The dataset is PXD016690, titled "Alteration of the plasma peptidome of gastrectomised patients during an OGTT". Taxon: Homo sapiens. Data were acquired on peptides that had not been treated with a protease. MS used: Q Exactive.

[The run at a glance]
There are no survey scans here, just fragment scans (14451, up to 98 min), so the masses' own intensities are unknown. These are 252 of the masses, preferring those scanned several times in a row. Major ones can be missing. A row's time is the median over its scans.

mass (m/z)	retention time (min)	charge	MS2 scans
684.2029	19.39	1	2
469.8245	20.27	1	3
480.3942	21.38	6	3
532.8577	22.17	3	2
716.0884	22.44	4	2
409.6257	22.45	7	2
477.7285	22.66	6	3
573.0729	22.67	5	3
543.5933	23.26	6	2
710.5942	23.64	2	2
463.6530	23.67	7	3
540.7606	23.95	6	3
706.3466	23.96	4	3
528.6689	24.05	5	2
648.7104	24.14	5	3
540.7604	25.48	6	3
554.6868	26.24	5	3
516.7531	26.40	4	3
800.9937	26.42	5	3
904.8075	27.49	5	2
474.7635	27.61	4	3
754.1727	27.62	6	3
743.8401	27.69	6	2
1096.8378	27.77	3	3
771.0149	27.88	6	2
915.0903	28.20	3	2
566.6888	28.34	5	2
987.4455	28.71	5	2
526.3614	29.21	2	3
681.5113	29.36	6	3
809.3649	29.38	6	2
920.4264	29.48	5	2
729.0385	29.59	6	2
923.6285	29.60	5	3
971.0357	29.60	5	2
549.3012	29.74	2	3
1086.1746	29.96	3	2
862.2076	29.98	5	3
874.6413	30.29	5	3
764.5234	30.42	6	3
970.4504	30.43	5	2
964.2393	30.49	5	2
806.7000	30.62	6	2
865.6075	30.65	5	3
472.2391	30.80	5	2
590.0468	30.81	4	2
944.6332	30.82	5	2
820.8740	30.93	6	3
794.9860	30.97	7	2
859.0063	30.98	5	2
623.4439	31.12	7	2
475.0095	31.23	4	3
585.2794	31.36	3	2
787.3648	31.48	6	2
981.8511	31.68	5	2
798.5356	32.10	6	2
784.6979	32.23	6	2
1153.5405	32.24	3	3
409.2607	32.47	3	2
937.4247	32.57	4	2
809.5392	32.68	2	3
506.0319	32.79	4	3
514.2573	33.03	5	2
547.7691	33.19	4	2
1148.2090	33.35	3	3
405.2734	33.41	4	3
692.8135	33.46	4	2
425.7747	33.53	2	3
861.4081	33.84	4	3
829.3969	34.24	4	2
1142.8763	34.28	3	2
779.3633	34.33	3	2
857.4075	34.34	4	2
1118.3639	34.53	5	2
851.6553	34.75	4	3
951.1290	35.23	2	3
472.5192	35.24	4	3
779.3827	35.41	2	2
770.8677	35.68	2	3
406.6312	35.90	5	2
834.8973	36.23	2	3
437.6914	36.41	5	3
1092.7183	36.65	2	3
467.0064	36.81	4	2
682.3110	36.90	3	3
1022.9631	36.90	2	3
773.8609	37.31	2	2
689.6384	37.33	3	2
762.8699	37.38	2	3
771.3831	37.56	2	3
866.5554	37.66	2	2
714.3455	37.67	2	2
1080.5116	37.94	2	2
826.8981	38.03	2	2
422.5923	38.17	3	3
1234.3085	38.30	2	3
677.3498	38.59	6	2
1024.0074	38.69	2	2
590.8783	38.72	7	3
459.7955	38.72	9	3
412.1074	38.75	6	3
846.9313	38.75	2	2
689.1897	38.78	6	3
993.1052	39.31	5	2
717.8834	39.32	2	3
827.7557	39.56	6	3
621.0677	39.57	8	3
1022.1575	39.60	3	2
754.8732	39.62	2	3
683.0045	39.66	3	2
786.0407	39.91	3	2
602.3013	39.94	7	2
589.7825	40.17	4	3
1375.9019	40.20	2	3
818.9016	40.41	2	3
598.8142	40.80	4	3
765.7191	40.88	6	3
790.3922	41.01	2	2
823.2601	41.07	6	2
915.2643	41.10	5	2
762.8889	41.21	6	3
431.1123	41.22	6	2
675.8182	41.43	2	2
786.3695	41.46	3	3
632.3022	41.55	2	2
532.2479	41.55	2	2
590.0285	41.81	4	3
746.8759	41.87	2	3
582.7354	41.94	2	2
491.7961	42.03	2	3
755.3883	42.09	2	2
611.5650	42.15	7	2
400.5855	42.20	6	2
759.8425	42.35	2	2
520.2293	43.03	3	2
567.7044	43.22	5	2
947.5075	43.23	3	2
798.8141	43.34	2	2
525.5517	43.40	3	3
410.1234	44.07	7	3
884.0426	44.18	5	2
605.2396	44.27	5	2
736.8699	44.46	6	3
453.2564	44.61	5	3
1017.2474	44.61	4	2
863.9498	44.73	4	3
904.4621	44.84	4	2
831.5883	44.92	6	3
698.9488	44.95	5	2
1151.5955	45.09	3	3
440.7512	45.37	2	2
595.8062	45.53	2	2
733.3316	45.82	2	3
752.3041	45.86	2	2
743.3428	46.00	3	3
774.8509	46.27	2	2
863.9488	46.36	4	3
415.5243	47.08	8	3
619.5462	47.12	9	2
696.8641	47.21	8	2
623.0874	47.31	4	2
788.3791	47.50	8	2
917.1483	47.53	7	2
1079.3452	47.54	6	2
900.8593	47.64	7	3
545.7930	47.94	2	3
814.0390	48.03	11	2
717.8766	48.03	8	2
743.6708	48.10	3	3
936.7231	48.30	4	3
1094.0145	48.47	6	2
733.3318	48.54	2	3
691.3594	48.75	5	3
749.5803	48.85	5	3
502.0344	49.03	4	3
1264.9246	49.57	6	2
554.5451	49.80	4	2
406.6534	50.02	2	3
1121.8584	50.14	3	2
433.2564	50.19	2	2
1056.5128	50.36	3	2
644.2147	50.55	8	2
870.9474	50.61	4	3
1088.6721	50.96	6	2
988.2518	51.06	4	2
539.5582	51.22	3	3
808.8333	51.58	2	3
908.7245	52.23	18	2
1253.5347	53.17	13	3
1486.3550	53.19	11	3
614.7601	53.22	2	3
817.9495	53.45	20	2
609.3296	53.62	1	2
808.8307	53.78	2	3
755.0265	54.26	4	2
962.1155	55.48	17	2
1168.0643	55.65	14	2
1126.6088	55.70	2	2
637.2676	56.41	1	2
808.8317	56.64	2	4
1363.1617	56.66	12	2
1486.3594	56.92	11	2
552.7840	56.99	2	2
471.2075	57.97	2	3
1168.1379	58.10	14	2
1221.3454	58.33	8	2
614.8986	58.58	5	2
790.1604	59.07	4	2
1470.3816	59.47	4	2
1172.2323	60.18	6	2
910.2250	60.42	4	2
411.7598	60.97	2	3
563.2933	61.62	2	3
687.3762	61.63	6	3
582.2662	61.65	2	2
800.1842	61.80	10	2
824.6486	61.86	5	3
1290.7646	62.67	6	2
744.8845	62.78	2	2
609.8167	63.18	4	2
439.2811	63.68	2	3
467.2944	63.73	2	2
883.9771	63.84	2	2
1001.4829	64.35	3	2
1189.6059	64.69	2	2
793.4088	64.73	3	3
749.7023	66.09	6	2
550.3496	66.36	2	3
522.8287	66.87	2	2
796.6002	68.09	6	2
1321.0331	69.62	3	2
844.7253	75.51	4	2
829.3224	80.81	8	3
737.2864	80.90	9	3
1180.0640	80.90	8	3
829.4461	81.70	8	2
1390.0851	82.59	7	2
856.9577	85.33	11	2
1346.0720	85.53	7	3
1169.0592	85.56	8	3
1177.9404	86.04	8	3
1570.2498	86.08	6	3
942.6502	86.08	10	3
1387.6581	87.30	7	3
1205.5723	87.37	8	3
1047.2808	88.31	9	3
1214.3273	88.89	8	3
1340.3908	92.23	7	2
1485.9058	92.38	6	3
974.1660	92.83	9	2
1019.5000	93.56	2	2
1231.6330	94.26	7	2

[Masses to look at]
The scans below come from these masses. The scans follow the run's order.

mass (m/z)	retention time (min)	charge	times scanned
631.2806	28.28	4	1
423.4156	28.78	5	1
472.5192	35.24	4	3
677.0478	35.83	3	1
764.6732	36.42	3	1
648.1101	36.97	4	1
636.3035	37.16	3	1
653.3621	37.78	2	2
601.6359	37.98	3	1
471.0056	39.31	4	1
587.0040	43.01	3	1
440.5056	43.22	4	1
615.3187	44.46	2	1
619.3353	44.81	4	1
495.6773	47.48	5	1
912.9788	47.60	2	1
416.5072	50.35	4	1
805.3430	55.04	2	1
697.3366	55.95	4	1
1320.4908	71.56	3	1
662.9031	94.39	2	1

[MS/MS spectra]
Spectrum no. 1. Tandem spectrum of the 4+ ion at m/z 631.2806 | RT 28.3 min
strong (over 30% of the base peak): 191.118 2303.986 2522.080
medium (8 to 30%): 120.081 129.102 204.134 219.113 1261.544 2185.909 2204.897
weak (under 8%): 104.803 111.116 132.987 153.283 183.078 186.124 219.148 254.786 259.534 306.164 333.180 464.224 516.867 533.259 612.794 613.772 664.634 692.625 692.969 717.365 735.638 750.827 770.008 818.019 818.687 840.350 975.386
Marked peaks: y2+ +GK at 204.13; y3+ +E at 333.18; y5+ +AE at 533.26; y7+ +C[+57.0215]F at 840.35; y17+++ at 692.63; y18+ +E at 2204.90; y18+++ at 735.64; y19+ +V at 2303.99; b2+ +AF at 219.11; y1-H2O+ at 129.10; y2-H2O+ at 186.12; a2+ at 191.12; precursor++ at 1261.54; precursor+ at 2522.08; immonium F at 120.08
Proposed peptide: AFVEKC[+57.0215]C[+57.0215]KADDKETC[+57.0215]FAEEGK - 0.90

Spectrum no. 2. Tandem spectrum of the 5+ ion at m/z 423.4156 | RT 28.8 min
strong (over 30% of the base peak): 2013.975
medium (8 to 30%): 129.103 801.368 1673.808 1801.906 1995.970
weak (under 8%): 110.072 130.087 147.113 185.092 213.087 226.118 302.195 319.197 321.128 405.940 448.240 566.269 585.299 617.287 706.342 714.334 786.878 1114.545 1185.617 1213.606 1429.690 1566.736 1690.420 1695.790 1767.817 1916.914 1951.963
Marked peaks: y1+ +K at 147.11; y3+ +AT at 319.20; y4+ +E at 448.24; y5+ +H at 585.30; y6+ +E at 714.33; y7+ +S at 801.37; y10++ +C[+57.0215]AV at 566.27; y13++ +VRW at 786.88; y14+ +T at 1673.81; y15+ +K at 1801.91; y16+ +D at 1916.91; y17+ +P at 2013.98; b10+ at 1213.61; y1-H2O+ at 129.10; y1-NH3+ at 130.09; y17-H2O+ at 1995.97; a10+ at 1185.62; PD-CO internal at 185.09; PD internal at 213.09; immonium H at 110.07
Proposed peptide: VPDKTVRWC[+57.0215]AVSEHEATK - 0.99

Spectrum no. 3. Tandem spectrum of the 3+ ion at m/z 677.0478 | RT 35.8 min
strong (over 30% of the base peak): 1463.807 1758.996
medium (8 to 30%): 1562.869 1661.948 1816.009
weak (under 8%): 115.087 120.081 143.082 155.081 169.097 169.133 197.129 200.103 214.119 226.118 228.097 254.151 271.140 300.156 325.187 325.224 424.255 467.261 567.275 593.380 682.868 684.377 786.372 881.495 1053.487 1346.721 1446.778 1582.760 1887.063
Marked peaks: y3++ +FKV at 197.13; y12+ at 1463.81; y13+ +V at 1562.87; y14+ +V at 1661.95; y15+ +P at 1759.00; y16+ +G at 1816.01; y17+ +A at 1887.06; b2+ +AA at 143.08; b3+ +A at 214.12; b4+ +G at 271.14; b6+ +PV at 467.26; y12-NH3+ at 1446.78; a2+ at 115.09; GP internal at 155.08; AAG internal at 200.10; AGP internal at 226.12; GPV internal at 254.15; AGPV internal at 325.19; immonium F at 120.08
Proposed peptide: AAAGPVVPPC[+57.0215]PGRIRHFKV - 0.90

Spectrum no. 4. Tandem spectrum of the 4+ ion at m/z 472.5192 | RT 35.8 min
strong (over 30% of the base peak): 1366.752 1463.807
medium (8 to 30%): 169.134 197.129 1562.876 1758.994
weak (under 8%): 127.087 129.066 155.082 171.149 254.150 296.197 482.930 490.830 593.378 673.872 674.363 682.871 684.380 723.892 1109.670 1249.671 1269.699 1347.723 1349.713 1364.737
Compared with scan 3, this peptide measures about 142.07 Da lighter. Recurring here: scan 3's y3++, y12+, y13+ and y15+. Moved by the same mass: scan 3's b4+ to 129.07 (b2+ here).
Marked peaks: y3++ +FKV at 197.13; y9+ at 1109.67; y10+ +C[+57.0215] at 1269.70; y11+ +P at 1366.75; y12+ +P at 1463.81; y13+ +V at 1562.88; y15+ +PV at 1758.99; b2+ +AG at 129.07; y12-NH3++ at 723.89; GP-CO internal at 127.09; GP internal at 155.08; GPV internal at 254.15; PVV internal at 296.20
Proposed peptide: AGPVVPPC[+57.0215]PGRIRHFKV - 0.90

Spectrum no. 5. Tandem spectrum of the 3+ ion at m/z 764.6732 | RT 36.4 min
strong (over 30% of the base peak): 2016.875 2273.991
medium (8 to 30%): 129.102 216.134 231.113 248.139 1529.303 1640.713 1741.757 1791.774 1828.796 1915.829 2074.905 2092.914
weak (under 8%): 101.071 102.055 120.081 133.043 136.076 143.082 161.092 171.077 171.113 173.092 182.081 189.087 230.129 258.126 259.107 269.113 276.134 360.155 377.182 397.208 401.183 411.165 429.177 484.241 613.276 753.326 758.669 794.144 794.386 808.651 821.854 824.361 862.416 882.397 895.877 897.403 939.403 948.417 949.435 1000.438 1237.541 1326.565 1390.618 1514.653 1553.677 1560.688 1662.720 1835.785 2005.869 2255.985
Marked peaks: y1+ +Y at 182.08; y2+ +S at 269.11; y3+ +K at 397.21; y4+ +S at 484.24; y5+ +E at 613.28; y8+ +STF at 948.42; y12+ at 1390.62; y13+ +Y at 1553.68; y14+ +S at 1640.71; y15+ +T at 1741.76; y16+ +S at 1828.80; y17+ +S at 1915.83; y18+ +T at 2016.88; b2+ +QF at 276.13; b3+ +T at 377.18; y18-NH3++ at 1000.44; b2-H2O+ at 258.13; b2-NH3+ at 259.11; b3-NH3+ at 360.16; b12-H2O+ at 1326.57; b14-H2O+ at 1514.65; b15-NH3+ at 1662.72; b16-H2O++ at 895.88; b17-H2O++ at 939.40; b18-H2O+ at 2005.87; b19-H2O+ at 2092.91; a1+ at 101.07; a2+ at 248.14; precursor-H2O+++ at 758.67; TS-CO internal at 161.09; TS-H2O internal at 171.08; TS internal at 189.09; SK internal at 216.13; immonium E at 102.06; immonium F at 120.08; immonium Y at 136.08
Proposed peptide: QFTSSTSYNRGDSTFESKSY - 0.99

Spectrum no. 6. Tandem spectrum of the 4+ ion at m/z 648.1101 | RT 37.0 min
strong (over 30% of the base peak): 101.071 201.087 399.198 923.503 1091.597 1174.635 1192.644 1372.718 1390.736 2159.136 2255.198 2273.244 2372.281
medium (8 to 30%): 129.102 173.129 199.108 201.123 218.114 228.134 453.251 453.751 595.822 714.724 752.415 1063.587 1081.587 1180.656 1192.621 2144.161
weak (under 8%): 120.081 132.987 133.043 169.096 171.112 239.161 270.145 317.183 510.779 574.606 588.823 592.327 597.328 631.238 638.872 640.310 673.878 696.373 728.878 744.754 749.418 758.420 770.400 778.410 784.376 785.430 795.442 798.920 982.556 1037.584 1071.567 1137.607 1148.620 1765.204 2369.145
Marked peaks: y2+ +QA at 218.11; y3+ +V at 317.18; y15++ at 785.43; b2+ +TV at 201.12; b7+ at 795.44; b8+ +Q at 923.50; b9++ +P at 510.78; b10+ +A at 1091.60; b11+ +T at 1192.64; b13+ +PT at 1390.74; b21+ at 2273.24; b21+++ at 758.42; b22+ +V at 2372.28; y2-NH3+ at 201.09; b7-NH3+ at 778.41; b8-H2O++ at 453.25; b8-NH3++ at 453.75; b11-H2O+ at 1174.64; b13-H2O+ at 1372.72; b20-H2O++ at 1071.57; b21-H2O+ at 2255.20; a2+ at 173.13; PA internal at 169.10; TP-CO internal at 171.11; TP internal at 199.11; VQ internal at 228.13; PAT internal at 270.15; immonium Q at 101.07
Proposed peptide: TVLTRHSQPATPTPLQSRTSIVQA - 0.90

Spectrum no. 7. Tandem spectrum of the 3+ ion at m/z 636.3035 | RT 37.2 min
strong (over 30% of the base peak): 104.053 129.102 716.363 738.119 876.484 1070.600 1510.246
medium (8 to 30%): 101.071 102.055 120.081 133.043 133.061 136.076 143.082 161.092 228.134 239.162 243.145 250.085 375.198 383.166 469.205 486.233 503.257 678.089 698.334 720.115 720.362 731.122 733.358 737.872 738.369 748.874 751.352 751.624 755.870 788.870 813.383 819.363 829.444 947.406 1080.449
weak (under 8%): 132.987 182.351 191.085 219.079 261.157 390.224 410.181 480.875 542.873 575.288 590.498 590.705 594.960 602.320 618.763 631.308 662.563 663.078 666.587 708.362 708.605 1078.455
Marked peaks: y1+ +N at 133.06; y2+ +K at 261.16; y3+ +N at 375.20; y4+ +Q at 503.26; y5+ +V at 602.32; y6+ +N at 716.36; y7+ +L at 829.44; b2+ +SM at 219.08; b5+ +KEV at 575.29; b7+ +DE at 819.36; b7++ at 410.18; b8+ +Q at 947.41; b9+ +M at 1078.46; y2-H2O+ at 243.15; y4-NH3+ at 486.23; a2+ at 191.09; immonium Q at 101.07; immonium E at 102.06; immonium M at 104.05
Proposed peptide: SMKEVDEQMLNVQNKN - 0.99

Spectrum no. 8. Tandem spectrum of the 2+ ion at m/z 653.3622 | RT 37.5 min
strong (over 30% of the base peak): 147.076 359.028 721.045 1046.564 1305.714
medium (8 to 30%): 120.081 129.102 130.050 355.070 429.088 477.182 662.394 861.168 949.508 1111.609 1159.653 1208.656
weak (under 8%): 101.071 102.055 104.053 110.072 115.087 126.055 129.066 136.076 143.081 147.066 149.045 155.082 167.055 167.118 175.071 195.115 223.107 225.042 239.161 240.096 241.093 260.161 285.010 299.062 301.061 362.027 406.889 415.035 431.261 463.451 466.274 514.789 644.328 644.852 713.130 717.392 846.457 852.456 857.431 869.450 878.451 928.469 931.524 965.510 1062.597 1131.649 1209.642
Marked peaks: y1+ +Q at 147.08; y2+ +L at 260.16; y6+ at 644.33; y10+ at 1111.61; y11+ +P at 1208.66; b2+ +PP at 195.12; b6+ at 662.39; b9+ +PAT at 931.52; b9++ at 466.27; b10+ +D at 1046.56; b11+ +L at 1159.65; y1-H2O+ at 129.07; y1-NH3+ at 130.05; b10-H2O++ at 514.79; a2+ at 167.12; a11+ at 1131.65; precursor-NH3++ at 644.85; precursor+ at 1305.71; immonium Q at 101.07
Proposed peptide: PPPRTLPATDLQ - 0.99

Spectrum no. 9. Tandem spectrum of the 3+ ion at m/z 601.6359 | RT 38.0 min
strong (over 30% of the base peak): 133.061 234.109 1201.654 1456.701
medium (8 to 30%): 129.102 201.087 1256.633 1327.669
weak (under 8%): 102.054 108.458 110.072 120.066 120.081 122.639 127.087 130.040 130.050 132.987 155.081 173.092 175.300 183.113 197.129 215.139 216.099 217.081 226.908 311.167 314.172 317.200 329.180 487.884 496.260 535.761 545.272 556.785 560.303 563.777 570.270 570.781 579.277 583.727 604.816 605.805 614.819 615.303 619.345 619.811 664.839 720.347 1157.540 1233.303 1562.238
Marked peaks: y1+ +N at 133.06; y2+ +T at 234.11; b2+ +AE at 201.09; b3+ +K at 329.18; b9++ at 535.76; b10+ +S at 1157.54; b10++ at 579.28; b11+ +V at 1256.63; b12+ +A at 1327.67; b13+ +E at 1456.70; y2-H2O+ at 216.10; y2-NH3+ at 217.08; b3-H2O+ at 311.17; b5-H2O+ at 545.27; b10-H2O++ at 570.27; b10-NH3++ at 570.78; b11-H2O++ at 619.81; b13-NH3++ at 720.35; a2+ at 173.09; IT-H2O internal at 197.13; IT internal at 215.14; AEI internal at 314.17; immonium E at 102.05; immonium H at 110.07
Proposed peptide: AEKAYHEQLSVAEITN - 0.99

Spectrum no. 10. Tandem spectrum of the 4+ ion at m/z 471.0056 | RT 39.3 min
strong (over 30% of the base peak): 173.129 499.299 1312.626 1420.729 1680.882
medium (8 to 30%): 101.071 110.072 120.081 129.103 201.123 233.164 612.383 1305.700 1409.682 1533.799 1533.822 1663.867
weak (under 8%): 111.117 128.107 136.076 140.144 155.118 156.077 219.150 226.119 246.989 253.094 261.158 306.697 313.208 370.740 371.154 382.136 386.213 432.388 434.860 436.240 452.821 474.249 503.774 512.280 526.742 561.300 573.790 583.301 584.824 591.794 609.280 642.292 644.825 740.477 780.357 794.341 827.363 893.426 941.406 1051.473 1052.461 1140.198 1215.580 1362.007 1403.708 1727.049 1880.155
Marked peaks: y3+ +NRP at 386.21; y4+ +L at 499.30; y5+ +I at 612.38; y5++ at 306.70; y6+ +K at 740.48; y6++ at 370.74; y10++ at 584.82; y11+ +H at 1305.70; y12+ +D at 1420.73; y12+++ at 474.25; y13+ +L at 1533.82; y14+ +F at 1680.88; b2+ +TV at 201.12; y12-NH3+ at 1403.71; y14-NH3+ at 1663.87; a2+ at 173.13; FL-CO internal at 233.16; DH internal at 253.09; FL internal at 261.16; DHE internal at 382.14; immonium H at 110.07; immonium F at 120.08
Proposed peptide: TVFLDHENANKILNRP - 0.99

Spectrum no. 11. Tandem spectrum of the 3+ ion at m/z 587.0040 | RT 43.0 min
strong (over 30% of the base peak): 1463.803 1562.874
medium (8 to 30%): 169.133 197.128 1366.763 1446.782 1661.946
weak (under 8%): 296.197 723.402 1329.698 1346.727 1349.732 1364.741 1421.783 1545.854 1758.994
Against scan 3, the neutral mass is about 270.13 Da lighter. Recurring here: that scan's y12+, y13+ and y14+. Shifted by that mass: scan 3's b6+ to 197.13 (b2+ here).
Marked peaks: y12+ at 1463.80; y13+ +V at 1562.87; y14+ +V at 1661.95; b2+ +PV at 197.13; b3+ +V at 296.20; b12+ at 1366.76; y12-NH3+ at 1446.78; y13-NH3+ at 1545.85; b12-NH3+ at 1349.73; a2+ at 169.13; precursor+ at 1758.99
Proposed peptide: PVVPPC[+57.0215]PGRIRHFKV - 0.90

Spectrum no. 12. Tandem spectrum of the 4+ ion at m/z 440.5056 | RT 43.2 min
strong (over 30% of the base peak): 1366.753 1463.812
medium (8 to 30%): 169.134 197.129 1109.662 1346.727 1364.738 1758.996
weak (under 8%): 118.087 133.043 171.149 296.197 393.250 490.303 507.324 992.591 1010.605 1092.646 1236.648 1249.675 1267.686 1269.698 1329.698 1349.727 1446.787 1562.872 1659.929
The same neutral mass as scan 11, in a different charge state and at about the same time. Shared peaks include that scan's b2+, b3+, b12+, y12+ and y13+.
Marked peaks: y1+ +V at 118.09; y9+ at 1109.66; y10+ +C[+57.0215] at 1269.70; y12+ +PP at 1463.81; y13+ +V at 1562.87; b2+ +PV at 197.13; b3+ +V at 296.20; b4+ +P at 393.25; b5+ +P at 490.30; b12+ at 1366.75; y9-NH3+ at 1092.65; y12-NH3+ at 1446.79; b12-NH3+ at 1349.73; a2+ at 169.13; precursor+ at 1759.00; immonium C(cam) at 133.04
Proposed peptide: PVVPPC[+57.0215]PGRIRHFKV - 0.99

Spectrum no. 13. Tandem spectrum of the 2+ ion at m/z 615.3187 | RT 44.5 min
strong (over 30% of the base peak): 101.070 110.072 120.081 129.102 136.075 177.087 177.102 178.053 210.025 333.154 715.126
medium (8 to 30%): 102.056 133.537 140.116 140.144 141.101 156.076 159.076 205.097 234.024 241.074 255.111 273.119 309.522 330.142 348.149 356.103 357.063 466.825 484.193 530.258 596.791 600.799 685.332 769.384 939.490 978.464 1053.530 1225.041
Marked peaks: y2+ +TG at 177.09; y5+ +GGG at 348.15; y8+ +HSL at 685.33; b2+ +GF at 205.10; b3+ +Q at 333.15; b7+ at 769.38; b9+ +LG at 939.49; b11+ +GG at 1053.53; y2-H2O+ at 159.08; y4-H2O+ at 273.12; y5-H2O+ at 330.14; y7-H2O+ at 530.26; a2+ at 177.10; immonium Q at 101.07; immonium H at 110.07; immonium F at 120.08
Proposed peptide: GFQIVHSLGGGTG - 0.99

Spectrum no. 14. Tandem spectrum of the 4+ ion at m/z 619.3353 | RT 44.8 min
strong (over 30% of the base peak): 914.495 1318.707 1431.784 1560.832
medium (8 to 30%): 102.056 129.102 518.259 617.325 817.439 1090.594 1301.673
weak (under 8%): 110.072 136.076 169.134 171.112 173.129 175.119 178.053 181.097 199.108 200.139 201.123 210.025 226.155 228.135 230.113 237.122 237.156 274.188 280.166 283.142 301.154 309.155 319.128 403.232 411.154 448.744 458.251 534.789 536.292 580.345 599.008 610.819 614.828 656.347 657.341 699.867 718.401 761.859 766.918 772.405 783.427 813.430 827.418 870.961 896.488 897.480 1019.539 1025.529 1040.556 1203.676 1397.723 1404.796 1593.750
Marked peaks: y1+ +R at 175.12; y2+ +V at 274.19; y3+ +E at 403.23; y4+ +D at 518.26; y5+ +V at 617.33; y7+ +TV at 817.44; y8+ +P at 914.50; y18++ at 1019.54; b5+ at 536.29; b10+ at 1090.59; b11+ +I at 1203.68; b12+ +D at 1318.71; b13+ +L at 1431.78; b14+ +E at 1560.83; y8-H2O+ at 896.49; y8-NH3+ at 897.48; y8-H2O++ at 448.74; y9-H2O+ at 1025.53; b3-NH3+ at 283.14; b12-NH3+ at 1301.67; b14-NH3++ at 772.41; b16-H2O++ at 870.96; precursor-H2O++++ at 614.83; AV internal at 171.11; TV-CO internal at 173.13; PT-H2O internal at 181.10; PT internal at 199.11; TV internal at 201.12; RAVM internal at 458.25; immonium E at 102.06; immonium H at 110.07
Proposed peptide: NGKHVPRAVMIDLEPTVVDEVR - 0.99

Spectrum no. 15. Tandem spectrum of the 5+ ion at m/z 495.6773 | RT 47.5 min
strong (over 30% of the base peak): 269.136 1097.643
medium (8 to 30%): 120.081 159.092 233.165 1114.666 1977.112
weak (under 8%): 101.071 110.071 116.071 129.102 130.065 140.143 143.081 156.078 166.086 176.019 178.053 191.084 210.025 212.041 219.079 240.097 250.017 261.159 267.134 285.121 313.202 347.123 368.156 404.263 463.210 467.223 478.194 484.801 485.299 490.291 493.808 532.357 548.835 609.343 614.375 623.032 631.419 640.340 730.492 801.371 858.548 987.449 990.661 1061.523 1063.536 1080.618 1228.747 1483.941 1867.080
Marked peaks: y3+ +KRT at 404.26; y4+ +K at 532.36; y5+ +V at 631.42; y6+ +V at 730.49; y7+ +Q at 858.55; y8++ +Q at 493.81; y9+ +Q at 1114.67; y10++ +I at 614.38; y15+ at 1867.08; y15+++ at 623.03; b2+ +FI at 261.16; b9+ at 1061.52; y8-H2O++ at 484.80; y8-NH3++ at 485.30; y9-NH3+ at 1097.64; y9-H2O++ at 548.84; a2+ at 233.17; SM-CO internal at 191.08; SM internal at 219.08; PKVEW internal at 640.34; immonium Q at 101.07; immonium F at 120.08; immonium W at 159.09
Proposed peptide: FISMEPKVEWIQQQVVKKRT - 0.99

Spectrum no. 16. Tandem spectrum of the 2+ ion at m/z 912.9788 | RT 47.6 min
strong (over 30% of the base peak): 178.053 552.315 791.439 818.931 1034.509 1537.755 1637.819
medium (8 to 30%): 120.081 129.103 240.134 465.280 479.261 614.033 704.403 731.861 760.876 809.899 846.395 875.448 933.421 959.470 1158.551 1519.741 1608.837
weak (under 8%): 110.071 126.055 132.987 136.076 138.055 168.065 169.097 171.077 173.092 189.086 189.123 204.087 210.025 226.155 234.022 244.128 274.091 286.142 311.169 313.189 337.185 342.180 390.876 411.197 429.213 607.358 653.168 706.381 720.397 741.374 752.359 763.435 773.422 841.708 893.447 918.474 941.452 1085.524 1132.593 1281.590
Marked peaks: y2+ +LG at 189.12; y11+ at 1034.51; b3+ +SPK at 313.19; b6+ +PAA at 552.32; b8+ +PA at 720.40; b9+ +A at 791.44; b12+ +PPF at 1132.59; b17+ at 1537.76; b18++ +V at 818.93; b19++ +L at 875.45; b9-H2O+ at 773.42; b16-H2O++ at 731.86; b17-H2O+ at 1519.74; b17-NH3++ at 760.88; b18-H2O++ at 809.90; PA internal at 169.10; PK internal at 226.16; PAA internal at 240.13; SGV internal at 244.13; AAPA internal at 311.17; PAAP internal at 337.19; PPF internal at 342.18; PPFS internal at 429.21; PKPAA internal at 465.28; PAAPAA internal at 479.26; immonium F at 120.08
Proposed peptide: SPKPAAPAAPPFSSSSGVLG - 0.90

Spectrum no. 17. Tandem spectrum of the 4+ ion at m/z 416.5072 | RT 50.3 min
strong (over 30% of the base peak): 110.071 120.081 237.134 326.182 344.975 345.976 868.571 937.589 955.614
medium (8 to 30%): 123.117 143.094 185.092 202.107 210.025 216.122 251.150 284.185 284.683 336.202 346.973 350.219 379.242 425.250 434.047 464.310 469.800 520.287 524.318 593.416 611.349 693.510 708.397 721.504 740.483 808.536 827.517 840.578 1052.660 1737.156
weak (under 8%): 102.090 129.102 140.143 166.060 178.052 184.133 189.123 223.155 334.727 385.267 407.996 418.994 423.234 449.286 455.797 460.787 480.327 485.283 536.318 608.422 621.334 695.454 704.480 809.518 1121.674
Marked peaks: y2+ +LG at 189.12; y3+ +H at 326.18; y4+ +V at 425.25; y5+ +V at 524.32; y6+ +S at 611.35; y7+ +P at 708.40; b5+ at 608.42; b6+ +L at 721.50; b7+ +F at 868.57; b8+ +S at 955.61; b9+ +P at 1052.66; b6-NH3+ at 704.48; b8-H2O+ at 937.59; b10-H2O+ at 1121.67; a6+ at 693.51; a7+ at 840.58; SP internal at 185.09; HL-CO internal at 223.16; VH internal at 237.13; HL internal at 251.15; VVH internal at 336.20; VHL internal at 350.22; SVVH internal at 423.23; VVHL internal at 449.29; PRLL internal at 480.33; PSVVH internal at 520.29; PRLLLF internal at 740.48; immonium H at 110.07; immonium F at 120.08
Proposed peptide: KPRLLLFSPSVVHLG - 0.99

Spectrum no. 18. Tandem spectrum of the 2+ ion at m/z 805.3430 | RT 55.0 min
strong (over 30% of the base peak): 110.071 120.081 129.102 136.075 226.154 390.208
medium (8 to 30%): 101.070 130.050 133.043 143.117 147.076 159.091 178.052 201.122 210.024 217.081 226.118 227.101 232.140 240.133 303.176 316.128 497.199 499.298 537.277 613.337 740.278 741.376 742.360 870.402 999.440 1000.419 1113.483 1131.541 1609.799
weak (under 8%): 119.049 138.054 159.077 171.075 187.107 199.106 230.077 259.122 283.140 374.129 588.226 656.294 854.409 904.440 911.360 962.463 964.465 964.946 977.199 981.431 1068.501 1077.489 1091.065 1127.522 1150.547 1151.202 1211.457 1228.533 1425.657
Marked peaks: y2+ +RG at 232.14; y3+ +A at 303.18; y4+ +S at 390.21; y5+ +F at 537.28; y7+ +GF at 741.38; y8+ +E at 870.40; y9+ +E at 999.44; y10+ +N at 1113.48; y11+ +D at 1228.53; b5+ at 497.20; b7+ +NE at 740.28; y9-H2O+ at 981.43; a3+ at 240.13; immonium Q at 101.07; immonium F at 120.08
Proposed peptide: [-17.0265]-QGVNDNEEGFFSARG - 0.90

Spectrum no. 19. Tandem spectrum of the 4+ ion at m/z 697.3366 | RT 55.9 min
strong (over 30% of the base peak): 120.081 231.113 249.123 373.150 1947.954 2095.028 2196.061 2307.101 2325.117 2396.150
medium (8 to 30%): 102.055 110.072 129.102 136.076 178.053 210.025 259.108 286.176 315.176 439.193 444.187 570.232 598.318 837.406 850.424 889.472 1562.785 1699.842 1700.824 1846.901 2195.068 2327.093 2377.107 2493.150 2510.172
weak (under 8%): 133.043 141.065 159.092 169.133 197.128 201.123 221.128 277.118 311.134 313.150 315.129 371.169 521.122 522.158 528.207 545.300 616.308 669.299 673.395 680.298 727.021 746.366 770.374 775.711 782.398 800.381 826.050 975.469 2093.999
Marked peaks: y4+ at 545.30; y5+ +K at 673.40; y7+ +SE at 889.47; y12++ at 746.37; y13+ +A at 1562.79; y14+ +H at 1699.84; y14++ at 850.42; y15+ +F at 1846.90; y15+++ at 616.31; y16+ +T at 1947.95; y17+ +F at 2095.03; y18+ +T at 2196.06; y19+ +E at 2325.12; y19+++ at 775.71; y20+ +A at 2396.15; y21+ +N at 2510.17; y21+++ at 837.41; b2+ +EF at 277.12; y19-H2O+ at 2307.10; y21-NH3+ at 2493.15; b2-H2O+ at 259.11; b3-H2O+ at 373.15; b4-H2O+ at 444.19; a1+ at 102.06; a2+ at 249.12; LS internal at 201.12; NAE internal at 315.13; immonium H at 110.07; immonium F at 120.08; immonium C(cam) at 133.04
Proposed peptide: EFNAETFTFHADIC[+57.0215]TLSEKERQI - 0.90

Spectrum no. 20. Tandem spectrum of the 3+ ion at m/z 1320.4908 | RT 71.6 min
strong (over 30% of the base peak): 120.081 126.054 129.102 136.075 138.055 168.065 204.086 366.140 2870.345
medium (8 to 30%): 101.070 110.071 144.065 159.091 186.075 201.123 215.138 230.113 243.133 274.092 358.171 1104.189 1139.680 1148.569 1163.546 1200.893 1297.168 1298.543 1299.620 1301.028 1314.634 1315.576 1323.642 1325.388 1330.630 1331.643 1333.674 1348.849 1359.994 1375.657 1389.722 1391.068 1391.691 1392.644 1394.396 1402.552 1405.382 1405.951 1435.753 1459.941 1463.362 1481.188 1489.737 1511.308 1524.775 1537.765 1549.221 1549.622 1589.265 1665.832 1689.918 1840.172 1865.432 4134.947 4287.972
Marked peaks: no assignments
Proposed peptide: unassigned

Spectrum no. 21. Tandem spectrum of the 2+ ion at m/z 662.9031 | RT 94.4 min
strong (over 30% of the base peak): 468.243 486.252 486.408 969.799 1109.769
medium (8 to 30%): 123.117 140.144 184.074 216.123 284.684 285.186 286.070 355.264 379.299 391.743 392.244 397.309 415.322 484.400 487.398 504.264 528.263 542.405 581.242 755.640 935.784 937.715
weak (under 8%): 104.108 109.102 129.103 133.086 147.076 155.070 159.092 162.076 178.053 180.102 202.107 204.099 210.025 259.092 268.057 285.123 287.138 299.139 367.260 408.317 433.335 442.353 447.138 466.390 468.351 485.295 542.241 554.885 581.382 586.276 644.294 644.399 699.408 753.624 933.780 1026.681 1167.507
Marked peaks: y1+ +Q at 147.08; y2+ +G at 204.10; immonium W at 159.09
Proposed peptide: ALGAVIALLLWGQ - 0.60; alternatively anything else - 0.40

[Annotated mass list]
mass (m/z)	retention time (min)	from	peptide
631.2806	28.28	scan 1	AFVEKC[+57.0215]C[+57.0215]KADDKETC[+57.0215]FAEEGK
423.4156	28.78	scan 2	VPDKTVRWC[+57.0215]AVSEHEATK
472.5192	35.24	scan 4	AGPVVPPC[+57.0215]PGRIRHFKV
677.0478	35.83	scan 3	AAAGPVVPPC[+57.0215]PGRIRHFKV
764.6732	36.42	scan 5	QFTSSTSYNRGDSTFESKSY
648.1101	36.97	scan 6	TVLTRHSQPATPTPLQSRTSIVQA
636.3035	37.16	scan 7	SMKEVDEQMLNVQNKN
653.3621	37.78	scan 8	PPPRTLPATDLQ
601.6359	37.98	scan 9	AEKAYHEQLSVAEITN
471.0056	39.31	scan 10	TVFLDHENANKILNRP
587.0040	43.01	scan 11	PVVPPC[+57.0215]PGRIRHFKV
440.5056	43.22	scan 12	PVVPPC[+57.0215]PGRIRHFKV
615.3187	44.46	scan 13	GFQIVHSLGGGTG
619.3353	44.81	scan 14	NGKHVPRAVMIDLEPTVVDEVR
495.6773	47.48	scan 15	FISMEPKVEWIQQQVVKKRT
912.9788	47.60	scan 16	SPKPAAPAAPPFSSSSGVLG
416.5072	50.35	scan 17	KPRLLLFSPSVVHLG
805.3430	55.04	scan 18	[-17.0265]-QGVNDNEEGFFSARG
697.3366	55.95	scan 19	EFNAETFTFHADIC[+57.0215]TLSEKERQI
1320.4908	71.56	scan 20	unlabelled
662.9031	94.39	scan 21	ALGAVIALLLWGQ (uncertain)